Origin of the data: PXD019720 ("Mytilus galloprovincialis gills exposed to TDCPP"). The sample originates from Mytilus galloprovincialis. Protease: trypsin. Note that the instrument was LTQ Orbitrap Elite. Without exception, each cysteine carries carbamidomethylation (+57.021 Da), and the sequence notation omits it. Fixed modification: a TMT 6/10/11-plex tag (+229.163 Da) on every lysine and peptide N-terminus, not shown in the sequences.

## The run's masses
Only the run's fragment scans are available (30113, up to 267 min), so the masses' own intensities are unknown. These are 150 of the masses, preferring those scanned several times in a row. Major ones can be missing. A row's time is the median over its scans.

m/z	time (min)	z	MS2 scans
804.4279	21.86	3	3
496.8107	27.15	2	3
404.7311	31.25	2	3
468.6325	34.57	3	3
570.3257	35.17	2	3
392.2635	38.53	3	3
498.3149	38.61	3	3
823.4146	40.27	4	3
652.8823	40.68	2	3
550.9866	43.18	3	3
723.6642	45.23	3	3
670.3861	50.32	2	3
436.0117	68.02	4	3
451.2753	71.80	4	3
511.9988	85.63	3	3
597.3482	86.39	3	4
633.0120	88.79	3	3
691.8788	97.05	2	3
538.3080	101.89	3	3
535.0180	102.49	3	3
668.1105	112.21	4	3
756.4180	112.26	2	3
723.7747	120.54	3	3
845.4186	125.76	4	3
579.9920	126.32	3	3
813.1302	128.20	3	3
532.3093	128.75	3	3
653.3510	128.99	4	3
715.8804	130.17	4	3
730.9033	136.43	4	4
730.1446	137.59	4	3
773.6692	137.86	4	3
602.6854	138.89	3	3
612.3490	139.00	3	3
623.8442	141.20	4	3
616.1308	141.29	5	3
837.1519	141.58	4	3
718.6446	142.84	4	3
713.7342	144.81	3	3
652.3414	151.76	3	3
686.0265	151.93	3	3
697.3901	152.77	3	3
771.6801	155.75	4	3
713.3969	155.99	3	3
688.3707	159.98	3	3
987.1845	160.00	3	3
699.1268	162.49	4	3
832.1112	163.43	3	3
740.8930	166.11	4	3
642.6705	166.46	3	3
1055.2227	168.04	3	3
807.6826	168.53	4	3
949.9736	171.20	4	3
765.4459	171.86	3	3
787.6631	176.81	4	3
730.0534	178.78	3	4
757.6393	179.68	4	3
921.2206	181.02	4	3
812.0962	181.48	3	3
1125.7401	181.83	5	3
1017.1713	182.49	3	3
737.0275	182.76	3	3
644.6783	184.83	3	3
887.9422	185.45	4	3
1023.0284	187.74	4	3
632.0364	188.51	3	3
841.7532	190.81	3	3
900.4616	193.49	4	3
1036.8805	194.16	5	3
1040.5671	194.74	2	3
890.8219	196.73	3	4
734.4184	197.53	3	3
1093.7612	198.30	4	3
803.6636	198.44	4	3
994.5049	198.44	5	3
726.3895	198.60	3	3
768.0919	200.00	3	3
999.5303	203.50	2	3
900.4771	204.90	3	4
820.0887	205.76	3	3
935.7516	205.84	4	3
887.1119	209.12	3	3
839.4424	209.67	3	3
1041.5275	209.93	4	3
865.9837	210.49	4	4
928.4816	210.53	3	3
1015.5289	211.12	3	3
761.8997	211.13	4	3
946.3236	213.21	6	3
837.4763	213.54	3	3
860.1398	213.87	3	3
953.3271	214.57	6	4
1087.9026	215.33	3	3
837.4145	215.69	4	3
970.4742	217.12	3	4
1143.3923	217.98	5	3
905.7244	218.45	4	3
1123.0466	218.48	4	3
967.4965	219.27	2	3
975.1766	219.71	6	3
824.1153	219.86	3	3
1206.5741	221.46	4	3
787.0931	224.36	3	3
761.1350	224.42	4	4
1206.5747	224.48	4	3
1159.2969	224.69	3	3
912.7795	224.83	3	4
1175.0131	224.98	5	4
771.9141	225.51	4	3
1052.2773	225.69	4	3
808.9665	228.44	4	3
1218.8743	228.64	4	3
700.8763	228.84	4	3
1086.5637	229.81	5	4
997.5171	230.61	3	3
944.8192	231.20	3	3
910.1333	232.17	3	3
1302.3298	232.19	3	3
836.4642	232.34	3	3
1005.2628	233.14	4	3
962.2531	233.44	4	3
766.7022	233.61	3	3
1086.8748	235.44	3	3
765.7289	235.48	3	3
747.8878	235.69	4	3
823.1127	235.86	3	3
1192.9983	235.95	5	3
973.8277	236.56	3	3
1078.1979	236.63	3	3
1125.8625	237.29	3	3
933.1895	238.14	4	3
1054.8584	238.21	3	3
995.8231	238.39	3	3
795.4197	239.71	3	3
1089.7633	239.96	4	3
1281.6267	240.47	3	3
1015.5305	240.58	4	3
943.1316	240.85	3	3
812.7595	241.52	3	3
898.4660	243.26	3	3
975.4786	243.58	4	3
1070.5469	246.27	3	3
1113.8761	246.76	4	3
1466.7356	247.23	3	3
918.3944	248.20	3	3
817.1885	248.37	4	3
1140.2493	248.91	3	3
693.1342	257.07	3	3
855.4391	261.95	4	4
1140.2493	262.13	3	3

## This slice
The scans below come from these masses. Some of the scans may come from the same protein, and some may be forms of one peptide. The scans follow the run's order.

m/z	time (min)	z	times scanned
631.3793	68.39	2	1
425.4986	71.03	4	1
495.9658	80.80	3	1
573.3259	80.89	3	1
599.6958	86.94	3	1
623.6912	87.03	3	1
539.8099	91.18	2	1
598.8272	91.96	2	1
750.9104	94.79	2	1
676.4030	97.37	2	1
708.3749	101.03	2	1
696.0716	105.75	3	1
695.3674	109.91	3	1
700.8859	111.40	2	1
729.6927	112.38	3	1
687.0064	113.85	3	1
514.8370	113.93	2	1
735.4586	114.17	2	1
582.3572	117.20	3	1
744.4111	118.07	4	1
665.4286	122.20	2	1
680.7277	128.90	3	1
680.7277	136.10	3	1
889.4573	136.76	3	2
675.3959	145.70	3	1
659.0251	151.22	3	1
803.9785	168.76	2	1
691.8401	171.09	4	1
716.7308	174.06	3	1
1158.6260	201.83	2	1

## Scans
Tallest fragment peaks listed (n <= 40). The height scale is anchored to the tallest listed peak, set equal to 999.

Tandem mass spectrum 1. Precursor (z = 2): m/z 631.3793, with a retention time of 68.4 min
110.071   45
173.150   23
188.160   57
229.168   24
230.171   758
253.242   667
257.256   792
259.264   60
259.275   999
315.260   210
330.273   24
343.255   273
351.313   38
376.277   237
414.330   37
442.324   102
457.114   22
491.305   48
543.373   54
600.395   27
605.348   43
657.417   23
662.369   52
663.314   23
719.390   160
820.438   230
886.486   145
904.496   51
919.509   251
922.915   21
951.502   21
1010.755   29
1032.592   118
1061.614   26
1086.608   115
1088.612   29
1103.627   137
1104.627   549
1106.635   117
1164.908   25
Likeliest peptide: IVTGGNDK (99%)
Source protein: Pre-mRNA-processing factor 19 (MGAL_10B061151, A0A8B6DEU6)
Peak annotations: 230.171 is whole tag | 315.260 is a1 | 343.255 is b1 | 376.277 is y1 | 414.330 is a2 | 442.324 is b2 | 491.305 is y2 | 543.373 is b3 | 600.395 is b4 | 605.348 is y3 | 657.417 is b5 | 662.369 is y4 | 719.390 is y5 | 820.438 is y6 | 886.486 is b7 | 919.509 is y7

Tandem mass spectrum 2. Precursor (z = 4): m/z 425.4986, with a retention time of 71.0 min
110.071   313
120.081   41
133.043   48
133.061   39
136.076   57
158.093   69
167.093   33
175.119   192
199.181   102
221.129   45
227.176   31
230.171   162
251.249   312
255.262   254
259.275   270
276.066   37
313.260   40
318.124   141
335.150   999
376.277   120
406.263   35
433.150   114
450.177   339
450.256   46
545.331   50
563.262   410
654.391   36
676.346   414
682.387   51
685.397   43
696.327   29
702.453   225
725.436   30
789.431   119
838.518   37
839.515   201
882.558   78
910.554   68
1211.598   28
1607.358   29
Likeliest peptide: KDHALLIDCR (99%)
Source protein: Galactokinase (MGAL_10B005745, A0A8B6GIP4)
Peak annotations: 110.071 is imm(H) | 133.043 is imm(C(cam)) | 158.093 is y1-17 | 175.119 is y1 | 199.181 is int LL-28 | 227.176 is int LL | 230.171 is whole tag | 276.066 is int DC | 318.124 is y2-17 | 335.150 is y2 | 433.150 is y3-17 | 450.177 is y3 | 563.262 is y4 | 676.346 is y5 | 702.453 is b2 | 789.431 is y6 | 839.515 is b3 | 882.558 is a4 | 910.554 is b4

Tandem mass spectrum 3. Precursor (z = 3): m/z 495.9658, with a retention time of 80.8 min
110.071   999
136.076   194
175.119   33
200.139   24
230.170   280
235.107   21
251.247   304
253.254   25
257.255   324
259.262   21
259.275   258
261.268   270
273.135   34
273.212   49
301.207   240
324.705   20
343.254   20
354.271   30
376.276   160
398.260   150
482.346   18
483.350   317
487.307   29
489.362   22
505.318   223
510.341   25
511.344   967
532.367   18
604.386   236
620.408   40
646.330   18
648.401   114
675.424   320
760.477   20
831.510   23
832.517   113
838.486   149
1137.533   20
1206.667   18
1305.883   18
Likeliest peptide: APIHYAVEK (99%)
Source protein: Uncharacterized protein (MGAL_10B005399, A0A8B6FD06)
Peak annotations: 110.071 is imm(H) | 136.076 is imm(Y) | 230.170 is whole tag | 235.107 is int YA | 273.212 is a1 | 301.207 is b1 | 324.705 is b4^2 | 376.276 is y1 | 398.260 is b2 | 483.350 is a3 | 487.307 is y2-18 | 505.318 is y2 | 511.344 is b3 | 604.386 is y3 | 620.408 is a4 | 648.401 is b4 | 675.424 is y4 | 838.486 is y5

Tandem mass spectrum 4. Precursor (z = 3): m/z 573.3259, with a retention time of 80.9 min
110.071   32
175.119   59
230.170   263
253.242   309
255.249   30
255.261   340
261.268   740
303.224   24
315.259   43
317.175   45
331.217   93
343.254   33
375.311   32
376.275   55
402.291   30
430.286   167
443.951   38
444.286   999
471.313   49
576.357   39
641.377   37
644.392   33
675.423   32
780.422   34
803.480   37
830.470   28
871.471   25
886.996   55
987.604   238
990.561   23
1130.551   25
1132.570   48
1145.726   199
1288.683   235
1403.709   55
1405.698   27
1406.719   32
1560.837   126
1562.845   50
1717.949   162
Likeliest peptide: TVPNTEWEKR (90%)
Source protein: peptide-methionine (R)-S-oxide reductase (MGAL_10B093982, A0A8B6D5V2)
Peak annotations: 175.119 is y1 | 230.170 is whole tag | 303.224 is a1 | 331.217 is b1 | 402.291 is a2 | 430.286 is b2 | 641.377 is b4 | 644.392 is y3-17 | 830.470 is y4-17 | 871.471 is b6 | 1288.683 is y8

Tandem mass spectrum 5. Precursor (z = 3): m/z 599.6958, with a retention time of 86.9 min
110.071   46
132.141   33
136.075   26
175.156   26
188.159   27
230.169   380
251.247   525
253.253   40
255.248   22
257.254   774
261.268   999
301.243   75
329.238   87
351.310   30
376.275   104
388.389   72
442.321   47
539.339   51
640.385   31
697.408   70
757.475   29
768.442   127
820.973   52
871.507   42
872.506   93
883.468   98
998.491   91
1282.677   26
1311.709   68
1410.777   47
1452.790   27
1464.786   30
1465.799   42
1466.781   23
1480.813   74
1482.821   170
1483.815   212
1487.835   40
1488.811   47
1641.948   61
Likeliest peptide: VIKDDAGTYK (99%)
Source protein: Neural cell adhesion molecule (MGAL_10B029499, A0A8B6EE91)
Peak annotations: 136.075 is imm(Y) | 230.169 is whole tag | 301.243 is a1 | 329.238 is b1 | 376.275 is y1 | 442.321 is b2 | 539.339 is y2 | 640.385 is y3 | 697.408 is y4 | 768.442 is y5 | 883.468 is y6 | 998.491 is y7

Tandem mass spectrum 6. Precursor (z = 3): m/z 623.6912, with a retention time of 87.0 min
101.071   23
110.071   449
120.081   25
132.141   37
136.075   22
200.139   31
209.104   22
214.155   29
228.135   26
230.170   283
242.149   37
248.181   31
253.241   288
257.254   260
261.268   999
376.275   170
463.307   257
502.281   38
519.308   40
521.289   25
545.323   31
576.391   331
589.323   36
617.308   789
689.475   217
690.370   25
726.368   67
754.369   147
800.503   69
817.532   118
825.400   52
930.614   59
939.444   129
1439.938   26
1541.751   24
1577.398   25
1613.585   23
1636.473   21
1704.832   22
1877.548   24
Likeliest peptide: SNADHANIQIISK (99%)
Source protein: Uncharacterized protein (MGAL_10B051146, A0A8B6BXT0)
Peak annotations: 101.071 is imm(Q) | 110.071 is imm(H) | 200.139 is int NI-28 | 209.104 is int HA | 214.155 is int IQ-28 | 228.135 is int NI | 230.170 is whole tag | 242.149 is int IQ | 376.275 is y1 | 463.307 is y2 | 502.281 is b3 | 576.391 is y3 | 617.308 is b4 | 689.475 is y4 | 726.368 is a5 | 754.369 is b5 | 800.503 is y5-17 | 817.532 is y5 | 825.400 is b6 | 930.614 is y6 | 939.444 is b7

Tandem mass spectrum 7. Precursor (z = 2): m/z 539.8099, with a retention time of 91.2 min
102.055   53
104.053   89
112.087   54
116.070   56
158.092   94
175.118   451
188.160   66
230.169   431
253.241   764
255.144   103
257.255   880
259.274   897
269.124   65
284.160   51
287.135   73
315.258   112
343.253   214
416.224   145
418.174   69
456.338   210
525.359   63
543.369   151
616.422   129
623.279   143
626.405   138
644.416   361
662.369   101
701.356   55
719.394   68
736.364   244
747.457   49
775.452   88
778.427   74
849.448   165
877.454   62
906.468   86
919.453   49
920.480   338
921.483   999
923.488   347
Likeliest peptide: LISTMER (99%)
Source protein: Adducin (MGAL_10B092214, A0A8B6HF54)
Peak annotations: 102.055 is imm(E) | 104.053 is imm(M) | 112.087 is imm(R-17) | 158.092 is y1-17 | 175.118 is y1 | 230.169 is whole tag | 287.135 is y2-17 | 315.258 is a1 | 343.253 is b1 | 418.174 is y3-17 | 456.338 is b2 | 525.359 is b3-18 | 543.369 is b3 | 616.422 is a4 | 623.279 is y5 | 626.405 is b4-18 | 644.416 is b4 | 736.364 is y6 | 747.457 is a5 | 775.452 is b5

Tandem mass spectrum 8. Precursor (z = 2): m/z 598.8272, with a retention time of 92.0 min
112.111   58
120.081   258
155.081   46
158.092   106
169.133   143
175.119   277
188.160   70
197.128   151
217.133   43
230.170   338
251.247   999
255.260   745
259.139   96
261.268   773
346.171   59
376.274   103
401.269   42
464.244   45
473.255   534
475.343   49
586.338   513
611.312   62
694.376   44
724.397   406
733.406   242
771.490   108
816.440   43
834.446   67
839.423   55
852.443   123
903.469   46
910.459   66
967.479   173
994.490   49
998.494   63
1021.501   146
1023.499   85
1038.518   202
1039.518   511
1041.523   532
Likeliest peptide: GADIFTSTR (99%)
Source protein: Uncharacterized protein (MGAL_10B005399, A0A8B6FD06)
Peak annotations: 120.081 is imm(F) | 158.092 is y1-17 | 175.119 is y1 | 230.170 is whole tag | 259.139 is y2-17 | 346.171 is y3-17 | 464.244 is y4 | 473.255 is b3 | 586.338 is b4 | 611.312 is y5 | 724.397 is y6 | 733.406 is b5 | 816.440 is b6-18 | 834.446 is b6 | 839.423 is y7 | 903.469 is b7-18 | 910.459 is y8

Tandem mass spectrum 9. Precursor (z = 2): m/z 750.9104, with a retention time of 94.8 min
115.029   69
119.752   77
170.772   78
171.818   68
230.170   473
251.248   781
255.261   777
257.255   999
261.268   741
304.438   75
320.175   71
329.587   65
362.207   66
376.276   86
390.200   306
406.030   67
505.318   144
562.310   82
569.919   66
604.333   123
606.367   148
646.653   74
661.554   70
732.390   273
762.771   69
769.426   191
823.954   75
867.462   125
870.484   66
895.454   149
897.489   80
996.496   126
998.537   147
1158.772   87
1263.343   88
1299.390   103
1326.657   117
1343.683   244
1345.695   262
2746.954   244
Likeliest peptide: CLTQYTEK (99%)
Source protein: Malic enzyme (MGAL_10B040490, A0A8B6DP52)
Peak annotations: 230.170 is whole tag | 362.207 is a1 | 376.276 is y1 | 390.200 is b1 | 505.318 is y2 | 604.333 is b3 | 606.367 is y3 | 732.390 is b4 | 769.426 is y4 | 867.462 is a5 | 895.454 is b5 | 897.489 is y5 | 996.496 is b6 | 998.537 is y6

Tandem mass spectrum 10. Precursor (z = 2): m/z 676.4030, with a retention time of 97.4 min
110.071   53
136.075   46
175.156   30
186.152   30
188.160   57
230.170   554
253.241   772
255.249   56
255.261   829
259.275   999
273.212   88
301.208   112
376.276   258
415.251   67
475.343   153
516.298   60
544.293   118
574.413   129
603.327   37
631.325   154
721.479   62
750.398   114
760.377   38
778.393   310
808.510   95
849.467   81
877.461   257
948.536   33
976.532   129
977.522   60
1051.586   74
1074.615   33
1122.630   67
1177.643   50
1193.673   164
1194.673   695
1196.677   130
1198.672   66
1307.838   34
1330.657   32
Likeliest peptide: ANESFVVK (99%)
Source protein: Ras GTPase-activating-like protein IQGAP1 (MGAL_10B071058, A0A8B6EJ05)
Peak annotations: 230.170 is whole tag | 273.212 is a1 | 301.208 is b1 | 376.276 is y1 | 415.251 is b2 | 475.343 is y2 | 516.298 is a3 | 544.293 is b3 | 574.413 is y3 | 603.327 is a4 | 631.325 is b4 | 721.479 is y4 | 750.398 is a5 | 760.377 is b5-18 | 778.393 is b5 | 808.510 is y5 | 849.467 is a6 | 877.461 is b6 | 948.536 is a7 | 976.532 is b7

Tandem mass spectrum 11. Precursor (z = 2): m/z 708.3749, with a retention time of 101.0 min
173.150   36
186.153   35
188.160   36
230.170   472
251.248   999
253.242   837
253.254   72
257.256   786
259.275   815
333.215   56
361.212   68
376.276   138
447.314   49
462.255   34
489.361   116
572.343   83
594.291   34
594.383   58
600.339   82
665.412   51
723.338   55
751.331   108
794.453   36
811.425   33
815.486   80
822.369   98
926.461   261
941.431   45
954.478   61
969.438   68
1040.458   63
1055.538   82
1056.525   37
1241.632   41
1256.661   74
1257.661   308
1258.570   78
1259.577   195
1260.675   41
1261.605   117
Likeliest peptide: MTCEAFAK (90%)
Source protein: Uncharacterized protein (MGAL_10B005399, A0A8B6FD06)
Peak annotations: 230.170 is whole tag | 333.215 is y4^2 | 361.212 is b1 | 376.276 is y1 | 447.314 is y2 | 462.255 is b2 | 594.291 is a3 | 594.383 is y3 | 665.412 is y4 | 723.338 is a4 | 751.331 is b4 | 794.453 is y5 | 822.369 is b5 | 954.478 is y6 | 969.438 is b6 | 1040.458 is b7 | 1055.538 is y7

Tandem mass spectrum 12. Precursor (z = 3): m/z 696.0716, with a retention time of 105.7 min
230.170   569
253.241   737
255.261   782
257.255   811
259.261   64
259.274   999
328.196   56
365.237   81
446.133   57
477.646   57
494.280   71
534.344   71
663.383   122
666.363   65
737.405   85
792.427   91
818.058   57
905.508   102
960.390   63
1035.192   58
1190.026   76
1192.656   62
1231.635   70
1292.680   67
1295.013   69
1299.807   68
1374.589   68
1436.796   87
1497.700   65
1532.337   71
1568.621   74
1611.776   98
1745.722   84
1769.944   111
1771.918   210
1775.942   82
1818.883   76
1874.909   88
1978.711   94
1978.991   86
Likeliest peptide: YTTAASKLEEASK (90%)
Source protein: Tropomyosin (P91958)
Peak annotations: 230.170 is whole tag | 365.237 is a1 | 494.280 is b2 | 534.344 is y3 | 663.383 is y4 | 666.363 is b4 | 737.405 is b5 | 792.427 is y5 | 905.508 is y6

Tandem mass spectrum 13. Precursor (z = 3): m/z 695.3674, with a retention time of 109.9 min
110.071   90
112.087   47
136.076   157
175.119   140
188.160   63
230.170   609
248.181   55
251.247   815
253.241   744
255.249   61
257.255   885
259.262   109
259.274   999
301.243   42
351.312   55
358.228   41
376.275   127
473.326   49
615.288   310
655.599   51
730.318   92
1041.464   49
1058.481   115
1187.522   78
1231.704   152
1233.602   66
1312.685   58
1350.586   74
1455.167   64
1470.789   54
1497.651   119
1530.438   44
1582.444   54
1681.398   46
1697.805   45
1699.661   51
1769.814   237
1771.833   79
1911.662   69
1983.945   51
Likeliest peptide: KFYESQIDYYNR (99%)
Source protein: Ras GTPase-activating-like protein IQGAP1 (MGAL_10B071058, A0A8B6EJ05)
Peak annotations: 112.087 is imm(R-17) | 136.076 is imm(Y) | 175.119 is y1 | 230.170 is whole tag | 615.288 is y4 | 1041.464 is y8-17 | 1058.481 is y8 | 1187.522 is y9 | 1350.586 is y10 | 1497.651 is y11

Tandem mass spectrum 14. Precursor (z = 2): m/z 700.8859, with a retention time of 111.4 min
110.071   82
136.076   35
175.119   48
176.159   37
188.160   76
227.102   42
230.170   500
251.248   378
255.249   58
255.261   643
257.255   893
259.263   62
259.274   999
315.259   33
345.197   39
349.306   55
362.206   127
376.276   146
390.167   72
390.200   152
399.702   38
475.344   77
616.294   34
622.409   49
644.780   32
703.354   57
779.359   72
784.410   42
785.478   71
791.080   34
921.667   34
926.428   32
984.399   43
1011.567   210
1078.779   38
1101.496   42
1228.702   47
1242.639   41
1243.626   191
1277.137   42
Likeliest peptide: CPEYFVK (98%)
Source protein: Uncharacterized protein (MGAL_10B049184, A0A8B6DH49)
Peak annotations: 136.076 is imm(Y) | 230.170 is whole tag | 362.206 is a1 | 376.276 is y1 | 390.200 is b1 | 475.344 is y2 | 616.294 is b3 | 622.409 is y3 | 779.359 is b4 | 785.478 is y4 | 926.428 is b5 | 1011.567 is y6

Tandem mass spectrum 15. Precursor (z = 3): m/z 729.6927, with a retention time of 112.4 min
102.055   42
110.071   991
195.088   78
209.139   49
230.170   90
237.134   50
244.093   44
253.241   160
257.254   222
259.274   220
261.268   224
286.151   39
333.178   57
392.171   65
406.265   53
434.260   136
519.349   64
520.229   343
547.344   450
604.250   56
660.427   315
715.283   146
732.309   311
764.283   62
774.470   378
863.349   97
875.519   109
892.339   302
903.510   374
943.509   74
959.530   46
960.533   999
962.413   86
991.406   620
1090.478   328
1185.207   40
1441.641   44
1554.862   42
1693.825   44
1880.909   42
Likeliest peptide: GFLLNEGHVVCPDCGRQ (99%)
Source protein: Uncharacterized protein (MGAL_10B031643, A0A8B6FV73)
Peak annotations: 102.055 is imm(E) | 110.071 is imm(H) | 195.088 is int GH | 209.139 is int HV-28 | 230.170 is whole tag | 237.134 is int HV | 244.093 is int NE | 286.151 is y2-17 | 406.265 is a2 | 434.260 is b2 | 519.349 is a3 | 520.229 is y4 | 547.344 is b3 | 660.427 is b4 | 715.283 is y6-17 | 732.309 is y6 | 774.470 is b5 | 875.519 is a6 | 892.339 is y7 | 903.510 is b6 | 943.509 is b7-17 | 960.533 is b7 | 991.406 is y8 | 1090.478 is y9

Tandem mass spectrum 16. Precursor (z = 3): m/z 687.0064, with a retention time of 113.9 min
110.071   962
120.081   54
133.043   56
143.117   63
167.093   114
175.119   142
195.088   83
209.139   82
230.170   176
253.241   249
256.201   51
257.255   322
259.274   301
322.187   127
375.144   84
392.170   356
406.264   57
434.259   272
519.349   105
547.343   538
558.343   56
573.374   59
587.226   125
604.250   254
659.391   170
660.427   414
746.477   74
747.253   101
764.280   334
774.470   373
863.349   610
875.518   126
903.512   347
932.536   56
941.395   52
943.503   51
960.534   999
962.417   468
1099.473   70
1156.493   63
Compared with scan 15, this peptide measures about 128.06 Da lighter. Recurring here: that scan's b2, b3, b4, b5, b6 and b7. Shifted by that mass: scan 15's y4 to 392.170 (y3 here), y6 to 604.250 (y5 here), y7 to 764.280 (y6 here), y8 to 863.349 (y7 here), y9 to 962.417 (y8 here).
Likeliest peptide: GFLLNEGHVVCPDCGR (99%)
Source protein: Uncharacterized protein (MGAL_10B031643, A0A8B6FV73)
Peak annotations: 110.071 is imm(H) | 120.081 is imm(F) | 133.043 is imm(C(cam)) | 167.093 is int GH-28 | 175.119 is y1 | 195.088 is int GH | 230.170 is whole tag | 375.144 is y3-17 | 392.170 is y3 | 406.264 is a2 | 434.259 is b2 | 519.349 is a3 | 547.343 is b3 | 587.226 is y5-17 | 604.250 is y5 | 660.427 is b4 | 746.477 is a5 | 747.253 is y6-17 | 764.280 is y6 | 774.470 is b5 | 863.349 is y7 | 875.518 is a6 | 903.512 is b6 | 932.536 is a7 | 943.503 is b7-17 | 960.534 is b7 | 962.417 is y8 | 1099.473 is y9 | 1156.493 is y10

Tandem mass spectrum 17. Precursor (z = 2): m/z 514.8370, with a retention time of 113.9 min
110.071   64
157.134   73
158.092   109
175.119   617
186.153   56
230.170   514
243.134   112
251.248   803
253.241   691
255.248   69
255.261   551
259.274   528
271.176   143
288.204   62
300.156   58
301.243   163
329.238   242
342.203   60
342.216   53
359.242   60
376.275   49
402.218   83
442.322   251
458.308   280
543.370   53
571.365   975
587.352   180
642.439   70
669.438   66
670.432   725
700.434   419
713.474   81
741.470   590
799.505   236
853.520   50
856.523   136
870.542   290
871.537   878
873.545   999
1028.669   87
Likeliest peptide: VLEVAIR (99%)
Source protein: Uncharacterized protein (MGAL_10B005399, A0A8B6FD06)
Peak annotations: 158.092 is y1-17 | 175.119 is y1 | 230.170 is whole tag | 243.134 is int LE | 271.176 is y2-17 | 288.204 is y2 | 300.156 is int EVA | 301.243 is a1 | 329.238 is b1 | 342.203 is int LEV | 342.216 is y3-17 | 359.242 is y3 | 442.322 is b2 | 458.308 is y4 | 543.370 is a3 | 571.365 is b3 | 587.352 is y5 | 642.439 is a4 | 670.432 is b4 | 700.434 is y6 | 713.474 is a5 | 741.470 is b5 | 1028.669 is precursor

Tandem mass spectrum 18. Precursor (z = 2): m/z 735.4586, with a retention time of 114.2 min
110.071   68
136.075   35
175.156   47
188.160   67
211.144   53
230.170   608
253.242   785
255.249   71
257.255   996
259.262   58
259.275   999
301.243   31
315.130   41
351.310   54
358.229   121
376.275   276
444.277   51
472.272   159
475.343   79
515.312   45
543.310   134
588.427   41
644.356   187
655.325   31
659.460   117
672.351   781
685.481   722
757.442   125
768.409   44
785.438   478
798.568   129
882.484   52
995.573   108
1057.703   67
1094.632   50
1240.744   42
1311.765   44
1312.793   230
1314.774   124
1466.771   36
Likeliest peptide: QNAELPLVK (99%)
Source protein: Elongation factor 1 alpha-like protein (MGAL_10B005980, A0A8B6H473)
Peak annotations: 211.144 is int LP | 230.170 is whole tag | 315.130 is int NAE | 358.229 is b1 | 376.275 is y1 | 444.277 is a2 | 472.272 is b2 | 475.343 is y2 | 515.312 is a3 | 543.310 is b3 | 588.427 is y3 | 644.356 is a4 | 655.325 is b4-17 | 672.351 is b4 | 685.481 is y4 | 757.442 is a5 | 768.409 is b5-17 | 785.438 is b5 | 798.568 is y5 | 882.484 is b6 | 995.573 is b7 | 1094.632 is b8

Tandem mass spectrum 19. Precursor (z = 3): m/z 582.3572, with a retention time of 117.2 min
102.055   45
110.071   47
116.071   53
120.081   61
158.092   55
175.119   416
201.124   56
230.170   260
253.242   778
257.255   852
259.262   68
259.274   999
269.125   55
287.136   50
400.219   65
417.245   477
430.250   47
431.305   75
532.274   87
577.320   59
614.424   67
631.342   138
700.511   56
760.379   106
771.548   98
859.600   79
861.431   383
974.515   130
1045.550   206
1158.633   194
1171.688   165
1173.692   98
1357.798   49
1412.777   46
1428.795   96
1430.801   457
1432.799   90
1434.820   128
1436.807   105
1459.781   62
Likeliest peptide: KLAITEVDLER (99%)
Source protein: Tropomyosin (P91958)
Peak annotations: 102.055 is imm(E) | 158.092 is y1-17 | 175.119 is y1 | 230.170 is whole tag | 287.136 is y2-17 | 400.219 is y3-17 | 417.245 is y3 | 532.274 is y4 | 631.342 is y5 | 700.511 is b2 | 760.379 is y6 | 771.548 is b3 | 861.431 is y7 | 974.515 is y8 | 1045.550 is y9 | 1158.633 is y10

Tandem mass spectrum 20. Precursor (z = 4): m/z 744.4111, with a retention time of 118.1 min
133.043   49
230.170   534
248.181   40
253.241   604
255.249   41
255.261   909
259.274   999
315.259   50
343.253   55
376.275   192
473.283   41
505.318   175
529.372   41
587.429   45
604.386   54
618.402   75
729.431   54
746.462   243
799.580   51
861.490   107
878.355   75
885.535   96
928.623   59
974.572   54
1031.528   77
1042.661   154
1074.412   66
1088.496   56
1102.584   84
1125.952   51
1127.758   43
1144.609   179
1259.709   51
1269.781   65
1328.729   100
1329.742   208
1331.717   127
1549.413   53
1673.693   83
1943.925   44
Likeliest peptide: KVLENLNCGNDERIDQLEK (99%)
Source protein: Tropomyosin (P91958)
Peak annotations: 133.043 is imm(C(cam)) | 230.170 is whole tag | 376.275 is y1 | 505.318 is y2 | 587.429 is b1 | 618.402 is y3 | 729.431 is y4-17 | 746.462 is y4 | 799.580 is b3 | 861.490 is y5 | 928.623 is b4 | 974.572 is y6 | 1042.661 is b5 | 1259.709 is y8 | 1269.781 is b7

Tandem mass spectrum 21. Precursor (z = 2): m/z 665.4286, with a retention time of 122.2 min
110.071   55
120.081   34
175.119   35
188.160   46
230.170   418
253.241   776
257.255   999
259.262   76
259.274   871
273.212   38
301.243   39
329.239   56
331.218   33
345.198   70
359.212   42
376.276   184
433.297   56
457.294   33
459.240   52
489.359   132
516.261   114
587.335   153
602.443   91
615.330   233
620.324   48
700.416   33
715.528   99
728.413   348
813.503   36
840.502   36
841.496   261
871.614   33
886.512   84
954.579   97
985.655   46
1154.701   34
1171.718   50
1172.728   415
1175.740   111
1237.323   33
Likeliest peptide: DNGVLIIK (99%)
Source protein: Neural cell adhesion molecule (MGAL_10B029499, A0A8B6EE91)
Peak annotations: 230.170 is whole tag | 345.198 is b1 | 376.276 is y1 | 459.240 is b2 | 489.359 is y2 | 516.261 is b3 | 587.335 is a4 | 602.443 is y3 | 615.330 is b4 | 700.416 is a5 | 715.528 is y4 | 728.413 is b5 | 813.503 is a6 | 841.496 is b6 | 871.614 is y6 | 954.579 is b7 | 985.655 is y7

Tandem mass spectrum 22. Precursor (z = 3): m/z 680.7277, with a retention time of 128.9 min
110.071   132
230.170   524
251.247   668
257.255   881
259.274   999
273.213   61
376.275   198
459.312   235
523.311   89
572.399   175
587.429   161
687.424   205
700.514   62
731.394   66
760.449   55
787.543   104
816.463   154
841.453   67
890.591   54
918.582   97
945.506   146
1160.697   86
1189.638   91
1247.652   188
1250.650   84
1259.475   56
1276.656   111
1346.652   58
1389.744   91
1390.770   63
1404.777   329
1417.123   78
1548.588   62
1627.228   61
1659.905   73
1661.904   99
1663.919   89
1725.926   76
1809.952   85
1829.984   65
Likeliest peptide: KISMLEEDIM[+15.9949]K (99%)
Source protein: Tropomyosin (P91958)
Peak annotations: 230.170 is whole tag | 376.275 is y1 | 459.312 is y2-64 | 523.311 is y2 | 572.399 is y3-64 | 587.429 is b1 | 687.424 is y4-64 | 700.514 is b2 | 787.543 is b3 | 816.463 is y5-64 | 890.591 is a4 | 918.582 is b4 | 945.506 is y6-64 | 1189.638 is y8-64 | 1276.656 is y9-64 | 1389.744 is y10-64 | 1404.777 is b8

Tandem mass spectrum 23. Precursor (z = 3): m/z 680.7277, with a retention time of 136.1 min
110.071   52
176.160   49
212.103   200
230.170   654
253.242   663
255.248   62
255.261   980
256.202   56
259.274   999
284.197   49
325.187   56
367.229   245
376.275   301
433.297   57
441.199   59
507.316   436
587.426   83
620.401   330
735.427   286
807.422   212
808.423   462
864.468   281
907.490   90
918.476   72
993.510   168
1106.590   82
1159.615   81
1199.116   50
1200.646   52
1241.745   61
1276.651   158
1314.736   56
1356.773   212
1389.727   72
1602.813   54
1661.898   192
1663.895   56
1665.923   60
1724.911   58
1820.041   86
Likeliest peptide: KISM[+15.9949]LEEDIMK (99%)
Source protein: Tropomyosin (P91958)
Peak annotations: 230.170 is whole tag | 376.275 is y1 | 507.316 is y2 | 587.426 is b1 | 620.401 is y3 | 735.427 is y4 | 864.468 is y5 | 993.510 is y6 | 1106.590 is y7 | 1241.745 is b7-64 | 1356.773 is b8-64

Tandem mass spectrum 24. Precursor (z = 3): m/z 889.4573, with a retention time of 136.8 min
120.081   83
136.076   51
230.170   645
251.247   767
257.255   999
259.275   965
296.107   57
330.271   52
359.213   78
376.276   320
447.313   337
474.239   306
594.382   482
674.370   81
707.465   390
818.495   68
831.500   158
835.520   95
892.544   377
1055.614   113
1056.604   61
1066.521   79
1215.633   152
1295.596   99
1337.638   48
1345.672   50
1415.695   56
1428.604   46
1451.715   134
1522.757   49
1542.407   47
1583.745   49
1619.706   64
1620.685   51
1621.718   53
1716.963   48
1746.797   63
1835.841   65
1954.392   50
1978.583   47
Likeliest peptide: EDKPYCAECYGQLFAK (99%)
Source protein: Uncharacterized protein (MGAL_10B031643, A0A8B6FV73)
Peak annotations: 120.081 is imm(F) | 136.076 is imm(Y) | 230.170 is whole tag | 359.213 is b1 | 376.276 is y1 | 447.313 is y2 | 474.239 is b2 | 594.382 is y3 | 707.465 is y4 | 818.495 is y5-17 | 831.500 is b3 | 835.520 is y5 | 892.544 is y6 | 1055.614 is y7 | 1215.633 is y8 | 1415.695 is y10 | 1451.715 is b8 | 1835.841 is y13

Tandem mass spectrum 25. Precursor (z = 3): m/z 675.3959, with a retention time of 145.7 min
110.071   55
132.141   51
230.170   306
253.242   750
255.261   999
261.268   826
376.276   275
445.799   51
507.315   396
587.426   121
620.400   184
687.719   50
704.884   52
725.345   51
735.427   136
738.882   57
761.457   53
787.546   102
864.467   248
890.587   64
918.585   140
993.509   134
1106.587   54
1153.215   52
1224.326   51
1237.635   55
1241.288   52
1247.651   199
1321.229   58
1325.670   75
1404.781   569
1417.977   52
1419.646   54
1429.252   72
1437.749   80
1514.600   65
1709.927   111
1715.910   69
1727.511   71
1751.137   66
Relative to scan 22, the neutral mass is about 16.00 Da lighter. The peaks in common include that scan's b1, b3, b4, b8 and y1. Shifted by that mass: scan 22's y2 to 507.315.
Likeliest peptide: KISMLEEDIMK (99%)
Source protein: Tropomyosin (P91958)
Peak annotations: 230.170 is whole tag | 376.276 is y1 | 507.315 is y2 | 587.426 is b1 | 620.400 is y3 | 735.427 is y4 | 787.546 is b3 | 864.467 is y5 | 890.587 is a4 | 918.585 is b4 | 993.509 is y6 | 1106.587 is y7 | 1237.635 is y8 | 1404.781 is b8 | 1437.749 is y10

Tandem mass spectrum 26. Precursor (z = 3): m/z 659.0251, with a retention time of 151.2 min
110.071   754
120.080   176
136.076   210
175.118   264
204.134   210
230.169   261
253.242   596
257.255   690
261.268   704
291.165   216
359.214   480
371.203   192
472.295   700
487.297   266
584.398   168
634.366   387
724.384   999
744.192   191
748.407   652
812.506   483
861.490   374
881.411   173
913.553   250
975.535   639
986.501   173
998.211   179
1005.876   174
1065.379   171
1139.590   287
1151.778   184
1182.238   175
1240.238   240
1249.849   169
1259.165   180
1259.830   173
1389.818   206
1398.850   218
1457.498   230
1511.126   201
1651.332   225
Likeliest peptide: ELHDIYNLNFVNVR (99%)
Source protein: Uncharacterized protein (MGAL_10B031643, A0A8B6FV73)
Peak annotations: 110.071 is imm(H) | 120.080 is imm(F) | 136.076 is imm(Y) | 175.118 is y1 | 230.169 is whole tag | 359.214 is b1 | 371.203 is y3-17 | 472.295 is b2 | 487.297 is y4 | 634.366 is y5 | 724.384 is b4 | 748.407 is y6 | 861.490 is y7 | 975.535 is y8

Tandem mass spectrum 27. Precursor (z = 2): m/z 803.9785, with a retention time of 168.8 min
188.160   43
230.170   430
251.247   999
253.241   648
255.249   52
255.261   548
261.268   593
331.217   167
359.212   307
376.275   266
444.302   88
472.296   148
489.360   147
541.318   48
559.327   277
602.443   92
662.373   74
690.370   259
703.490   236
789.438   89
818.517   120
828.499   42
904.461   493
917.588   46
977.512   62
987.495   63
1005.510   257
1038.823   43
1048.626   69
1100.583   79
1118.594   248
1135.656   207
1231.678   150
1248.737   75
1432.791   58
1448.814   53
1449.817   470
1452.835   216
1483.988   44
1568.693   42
Likeliest peptide: EISMVDTLLK (99%)
Source protein: Uncharacterized protein (MGAL_10B005399, A0A8B6FD06)
Peak annotations: 230.170 is whole tag | 331.217 is a1 | 359.212 is b1 | 376.275 is y1 | 444.302 is a2 | 472.296 is b2 | 489.360 is y2 | 541.318 is b3-18 | 559.327 is b3 | 602.443 is y3 | 662.373 is a4 | 690.370 is b4 | 703.490 is y4 | 789.438 is b5 | 818.517 is y5 | 904.461 is b6 | 917.588 is y6 | 977.512 is a7 | 987.495 is b7-18 | 1005.510 is b7 | 1048.626 is y7 | 1100.583 is b8-18 | 1118.594 is b8 | 1135.656 is y8 | 1231.678 is b9 | 1248.737 is y9

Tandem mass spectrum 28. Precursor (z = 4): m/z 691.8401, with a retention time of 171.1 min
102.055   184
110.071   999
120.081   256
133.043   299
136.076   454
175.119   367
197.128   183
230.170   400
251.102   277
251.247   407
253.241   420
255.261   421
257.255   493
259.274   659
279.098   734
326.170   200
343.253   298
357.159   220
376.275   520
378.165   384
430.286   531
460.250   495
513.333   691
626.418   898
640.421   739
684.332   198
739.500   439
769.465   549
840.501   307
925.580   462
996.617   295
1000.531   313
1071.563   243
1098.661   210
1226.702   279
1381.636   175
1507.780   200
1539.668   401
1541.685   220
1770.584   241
Likeliest peptide: ISPLEACAHCFFDELREPSTR (90%)
Source protein: Glycogen synthase kinase 3 beta (MGAL_10B067063, A0A8B6CP94)
Peak annotations: 102.055 is imm(E) | 110.071 is imm(H) | 120.081 is imm(F) | 133.043 is imm(C(cam)) | 175.119 is y1 | 230.170 is whole tag | 343.253 is b1 | 430.286 is b2 | 460.250 is y4 | 640.421 is b4 | 769.465 is b5 | 840.501 is b6 | 1000.531 is b7 | 1071.563 is b8

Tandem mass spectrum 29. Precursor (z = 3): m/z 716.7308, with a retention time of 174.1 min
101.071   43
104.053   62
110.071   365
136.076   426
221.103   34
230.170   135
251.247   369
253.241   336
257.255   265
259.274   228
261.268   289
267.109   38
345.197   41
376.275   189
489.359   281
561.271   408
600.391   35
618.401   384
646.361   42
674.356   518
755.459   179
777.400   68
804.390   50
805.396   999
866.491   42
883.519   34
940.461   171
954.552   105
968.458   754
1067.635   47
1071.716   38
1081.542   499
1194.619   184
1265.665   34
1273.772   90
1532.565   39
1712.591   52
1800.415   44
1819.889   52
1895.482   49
Likeliest peptide: DTDLMYLLAQHELK (99%)
Source protein: Uncharacterized protein (MGAL_10B005399, A0A8B6FD06)
Peak annotations: 101.071 is imm(Q) | 104.053 is imm(M) | 110.071 is imm(H) | 136.076 is imm(Y) | 230.170 is whole tag | 267.109 is int HE | 345.197 is b1 | 376.275 is y1 | 489.359 is y2 | 561.271 is b3 | 600.391 is y3-18 | 618.401 is y3 | 646.361 is a4 | 674.356 is b4 | 755.459 is y4 | 777.400 is a5 | 805.396 is b5 | 866.491 is y5-17 | 883.519 is y5 | 940.461 is a6 | 954.552 is y6 | 968.458 is b6 | 1067.635 is y7 | 1081.542 is b7 | 1194.619 is b8 | 1265.665 is b9

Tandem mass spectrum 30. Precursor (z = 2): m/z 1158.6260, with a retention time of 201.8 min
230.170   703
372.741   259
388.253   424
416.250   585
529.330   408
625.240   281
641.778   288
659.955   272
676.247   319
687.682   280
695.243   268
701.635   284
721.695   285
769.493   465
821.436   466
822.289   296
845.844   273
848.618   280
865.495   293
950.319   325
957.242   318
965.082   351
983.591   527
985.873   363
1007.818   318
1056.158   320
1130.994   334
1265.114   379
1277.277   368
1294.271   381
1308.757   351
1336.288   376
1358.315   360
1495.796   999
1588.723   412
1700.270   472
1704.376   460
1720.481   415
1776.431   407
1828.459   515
Likeliest peptide: WLYEPQATDVDTLGPLIR (90%)
Source protein: PLAT domain-containing protein (MGAL_10B012719, A0A8B6GGR0)
Peak annotations: 230.170 is whole tag | 388.253 is a1 | 416.250 is b1 | 529.330 is b2 | 769.493 is y7 | 821.436 is b4 | 983.591 is y9 | 1495.796 is y14

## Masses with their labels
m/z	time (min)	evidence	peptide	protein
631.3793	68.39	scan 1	IVTGGNDK	Pre-mRNA-processing factor 19 (A0A8B6DEU6)
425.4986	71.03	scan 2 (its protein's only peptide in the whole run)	KDHALLIDCR	Galactokinase (A0A8B6GIP4) (rests on one peptide)
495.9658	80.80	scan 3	APIHYAVEK	Uncharacterized protein (A0A8B6FD06)
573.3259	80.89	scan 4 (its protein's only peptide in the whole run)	TVPNTEWEKR	peptide-methionine (R)-S-oxide reductase (A0A8B6D5V2) (rests on one peptide)
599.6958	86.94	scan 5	VIKDDAGTYK	Neural cell adhesion molecule (A0A8B6EE91)
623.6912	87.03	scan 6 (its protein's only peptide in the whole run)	SNADHANIQIISK	Uncharacterized protein (A0A8B6BXT0) (rests on one peptide)
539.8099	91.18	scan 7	LISTMER	Adducin (A0A8B6HF54)
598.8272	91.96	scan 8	GADIFTSTR	Uncharacterized protein (A0A8B6FD06)
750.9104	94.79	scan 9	CLTQYTEK	Malic enzyme (A0A8B6DP52)
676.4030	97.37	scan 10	ANESFVVK	Ras GTPase-activating-like protein IQGAP1 (A0A8B6EJ05)
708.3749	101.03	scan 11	MTCEAFAK	Uncharacterized protein (A0A8B6FD06)
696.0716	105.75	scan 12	YTTAASKLEEASK	Tropomyosin (P91958)
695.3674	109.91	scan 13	KFYESQIDYYNR	Ras GTPase-activating-like protein IQGAP1 (A0A8B6EJ05)
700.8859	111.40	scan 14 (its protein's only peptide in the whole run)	CPEYFVK	Uncharacterized protein (A0A8B6DH49) (rests on one peptide)
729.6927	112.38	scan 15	GFLLNEGHVVCPDCGRQ	Uncharacterized protein (A0A8B6FV73)
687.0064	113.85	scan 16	GFLLNEGHVVCPDCGR	Uncharacterized protein (A0A8B6FV73)
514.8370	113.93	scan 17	VLEVAIR	Uncharacterized protein (A0A8B6FD06)
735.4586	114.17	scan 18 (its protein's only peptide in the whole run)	QNAELPLVK	Elongation factor 1 alpha-like protein (A0A8B6H473) (rests on one peptide)
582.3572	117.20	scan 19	KLAITEVDLER	Tropomyosin (P91958)
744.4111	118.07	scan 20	KVLENLNCGNDERIDQLEK	Tropomyosin (P91958)
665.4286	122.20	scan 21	DNGVLIIK	Neural cell adhesion molecule (A0A8B6EE91)
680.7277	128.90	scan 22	KISMLEEDIM[+15.9949]K	Tropomyosin (P91958)
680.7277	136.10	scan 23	KISM[+15.9949]LEEDIMK	Tropomyosin (P91958)
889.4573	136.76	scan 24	EDKPYCAECYGQLFAK	Uncharacterized protein (A0A8B6FV73)
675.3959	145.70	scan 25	KISMLEEDIMK	Tropomyosin (P91958)
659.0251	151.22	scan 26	ELHDIYNLNFVNVR	Uncharacterized protein (A0A8B6FV73)
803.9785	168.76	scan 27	EISMVDTLLK	Uncharacterized protein (A0A8B6FD06)
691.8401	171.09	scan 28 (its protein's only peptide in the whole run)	ISPLEACAHCFFDELREPSTR	Glycogen synthase kinase 3 beta (A0A8B6CP94) (rests on one peptide)
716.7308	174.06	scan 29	DTDLMYLLAQHELK	Uncharacterized protein (A0A8B6FD06)
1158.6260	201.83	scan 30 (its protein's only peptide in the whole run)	WLYEPQATDVDTLGPLIR	PLAT domain-containing protein (A0A8B6GGR0) (rests on one peptide)

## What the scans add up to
- Scans 3, 8, 11, 17, 27 and 29: 6 peptides of Uncharacterized protein (MGAL_10B005399, A0A8B6FD06). These scans cover residues 90-98, 268-276, 410-419, 443-456, 467-473 and 521-528 of its 596 residues.
- Scans 5 and 21: 2 peptides of Neural cell adhesion molecule (MGAL_10B029499, A0A8B6EE91). These scans cover residues 265-272 and 274-283 of its 1140 residues.
- Scans 10 and 13: 2 peptides of Ras GTPase-activating-like protein IQGAP1 (MGAL_10B071058, A0A8B6EJ05). These scans cover residues 751-758 and 1519-1530 of its 1665 residues.
- Scans 12, 19, 20, 22, 23 and 25: 4 peptides of Tropomyosin (P91958). These scans cover residues 91-101, 106-118, 128-146 and 168-178 of its 284 residues.
- Scans 15, 16, 24 and 26: 4 peptides of Uncharacterized protein (MGAL_10B031643, A0A8B6FV73). These scans cover residues 87-100, 513-528 and 571-587 of its 587 residues.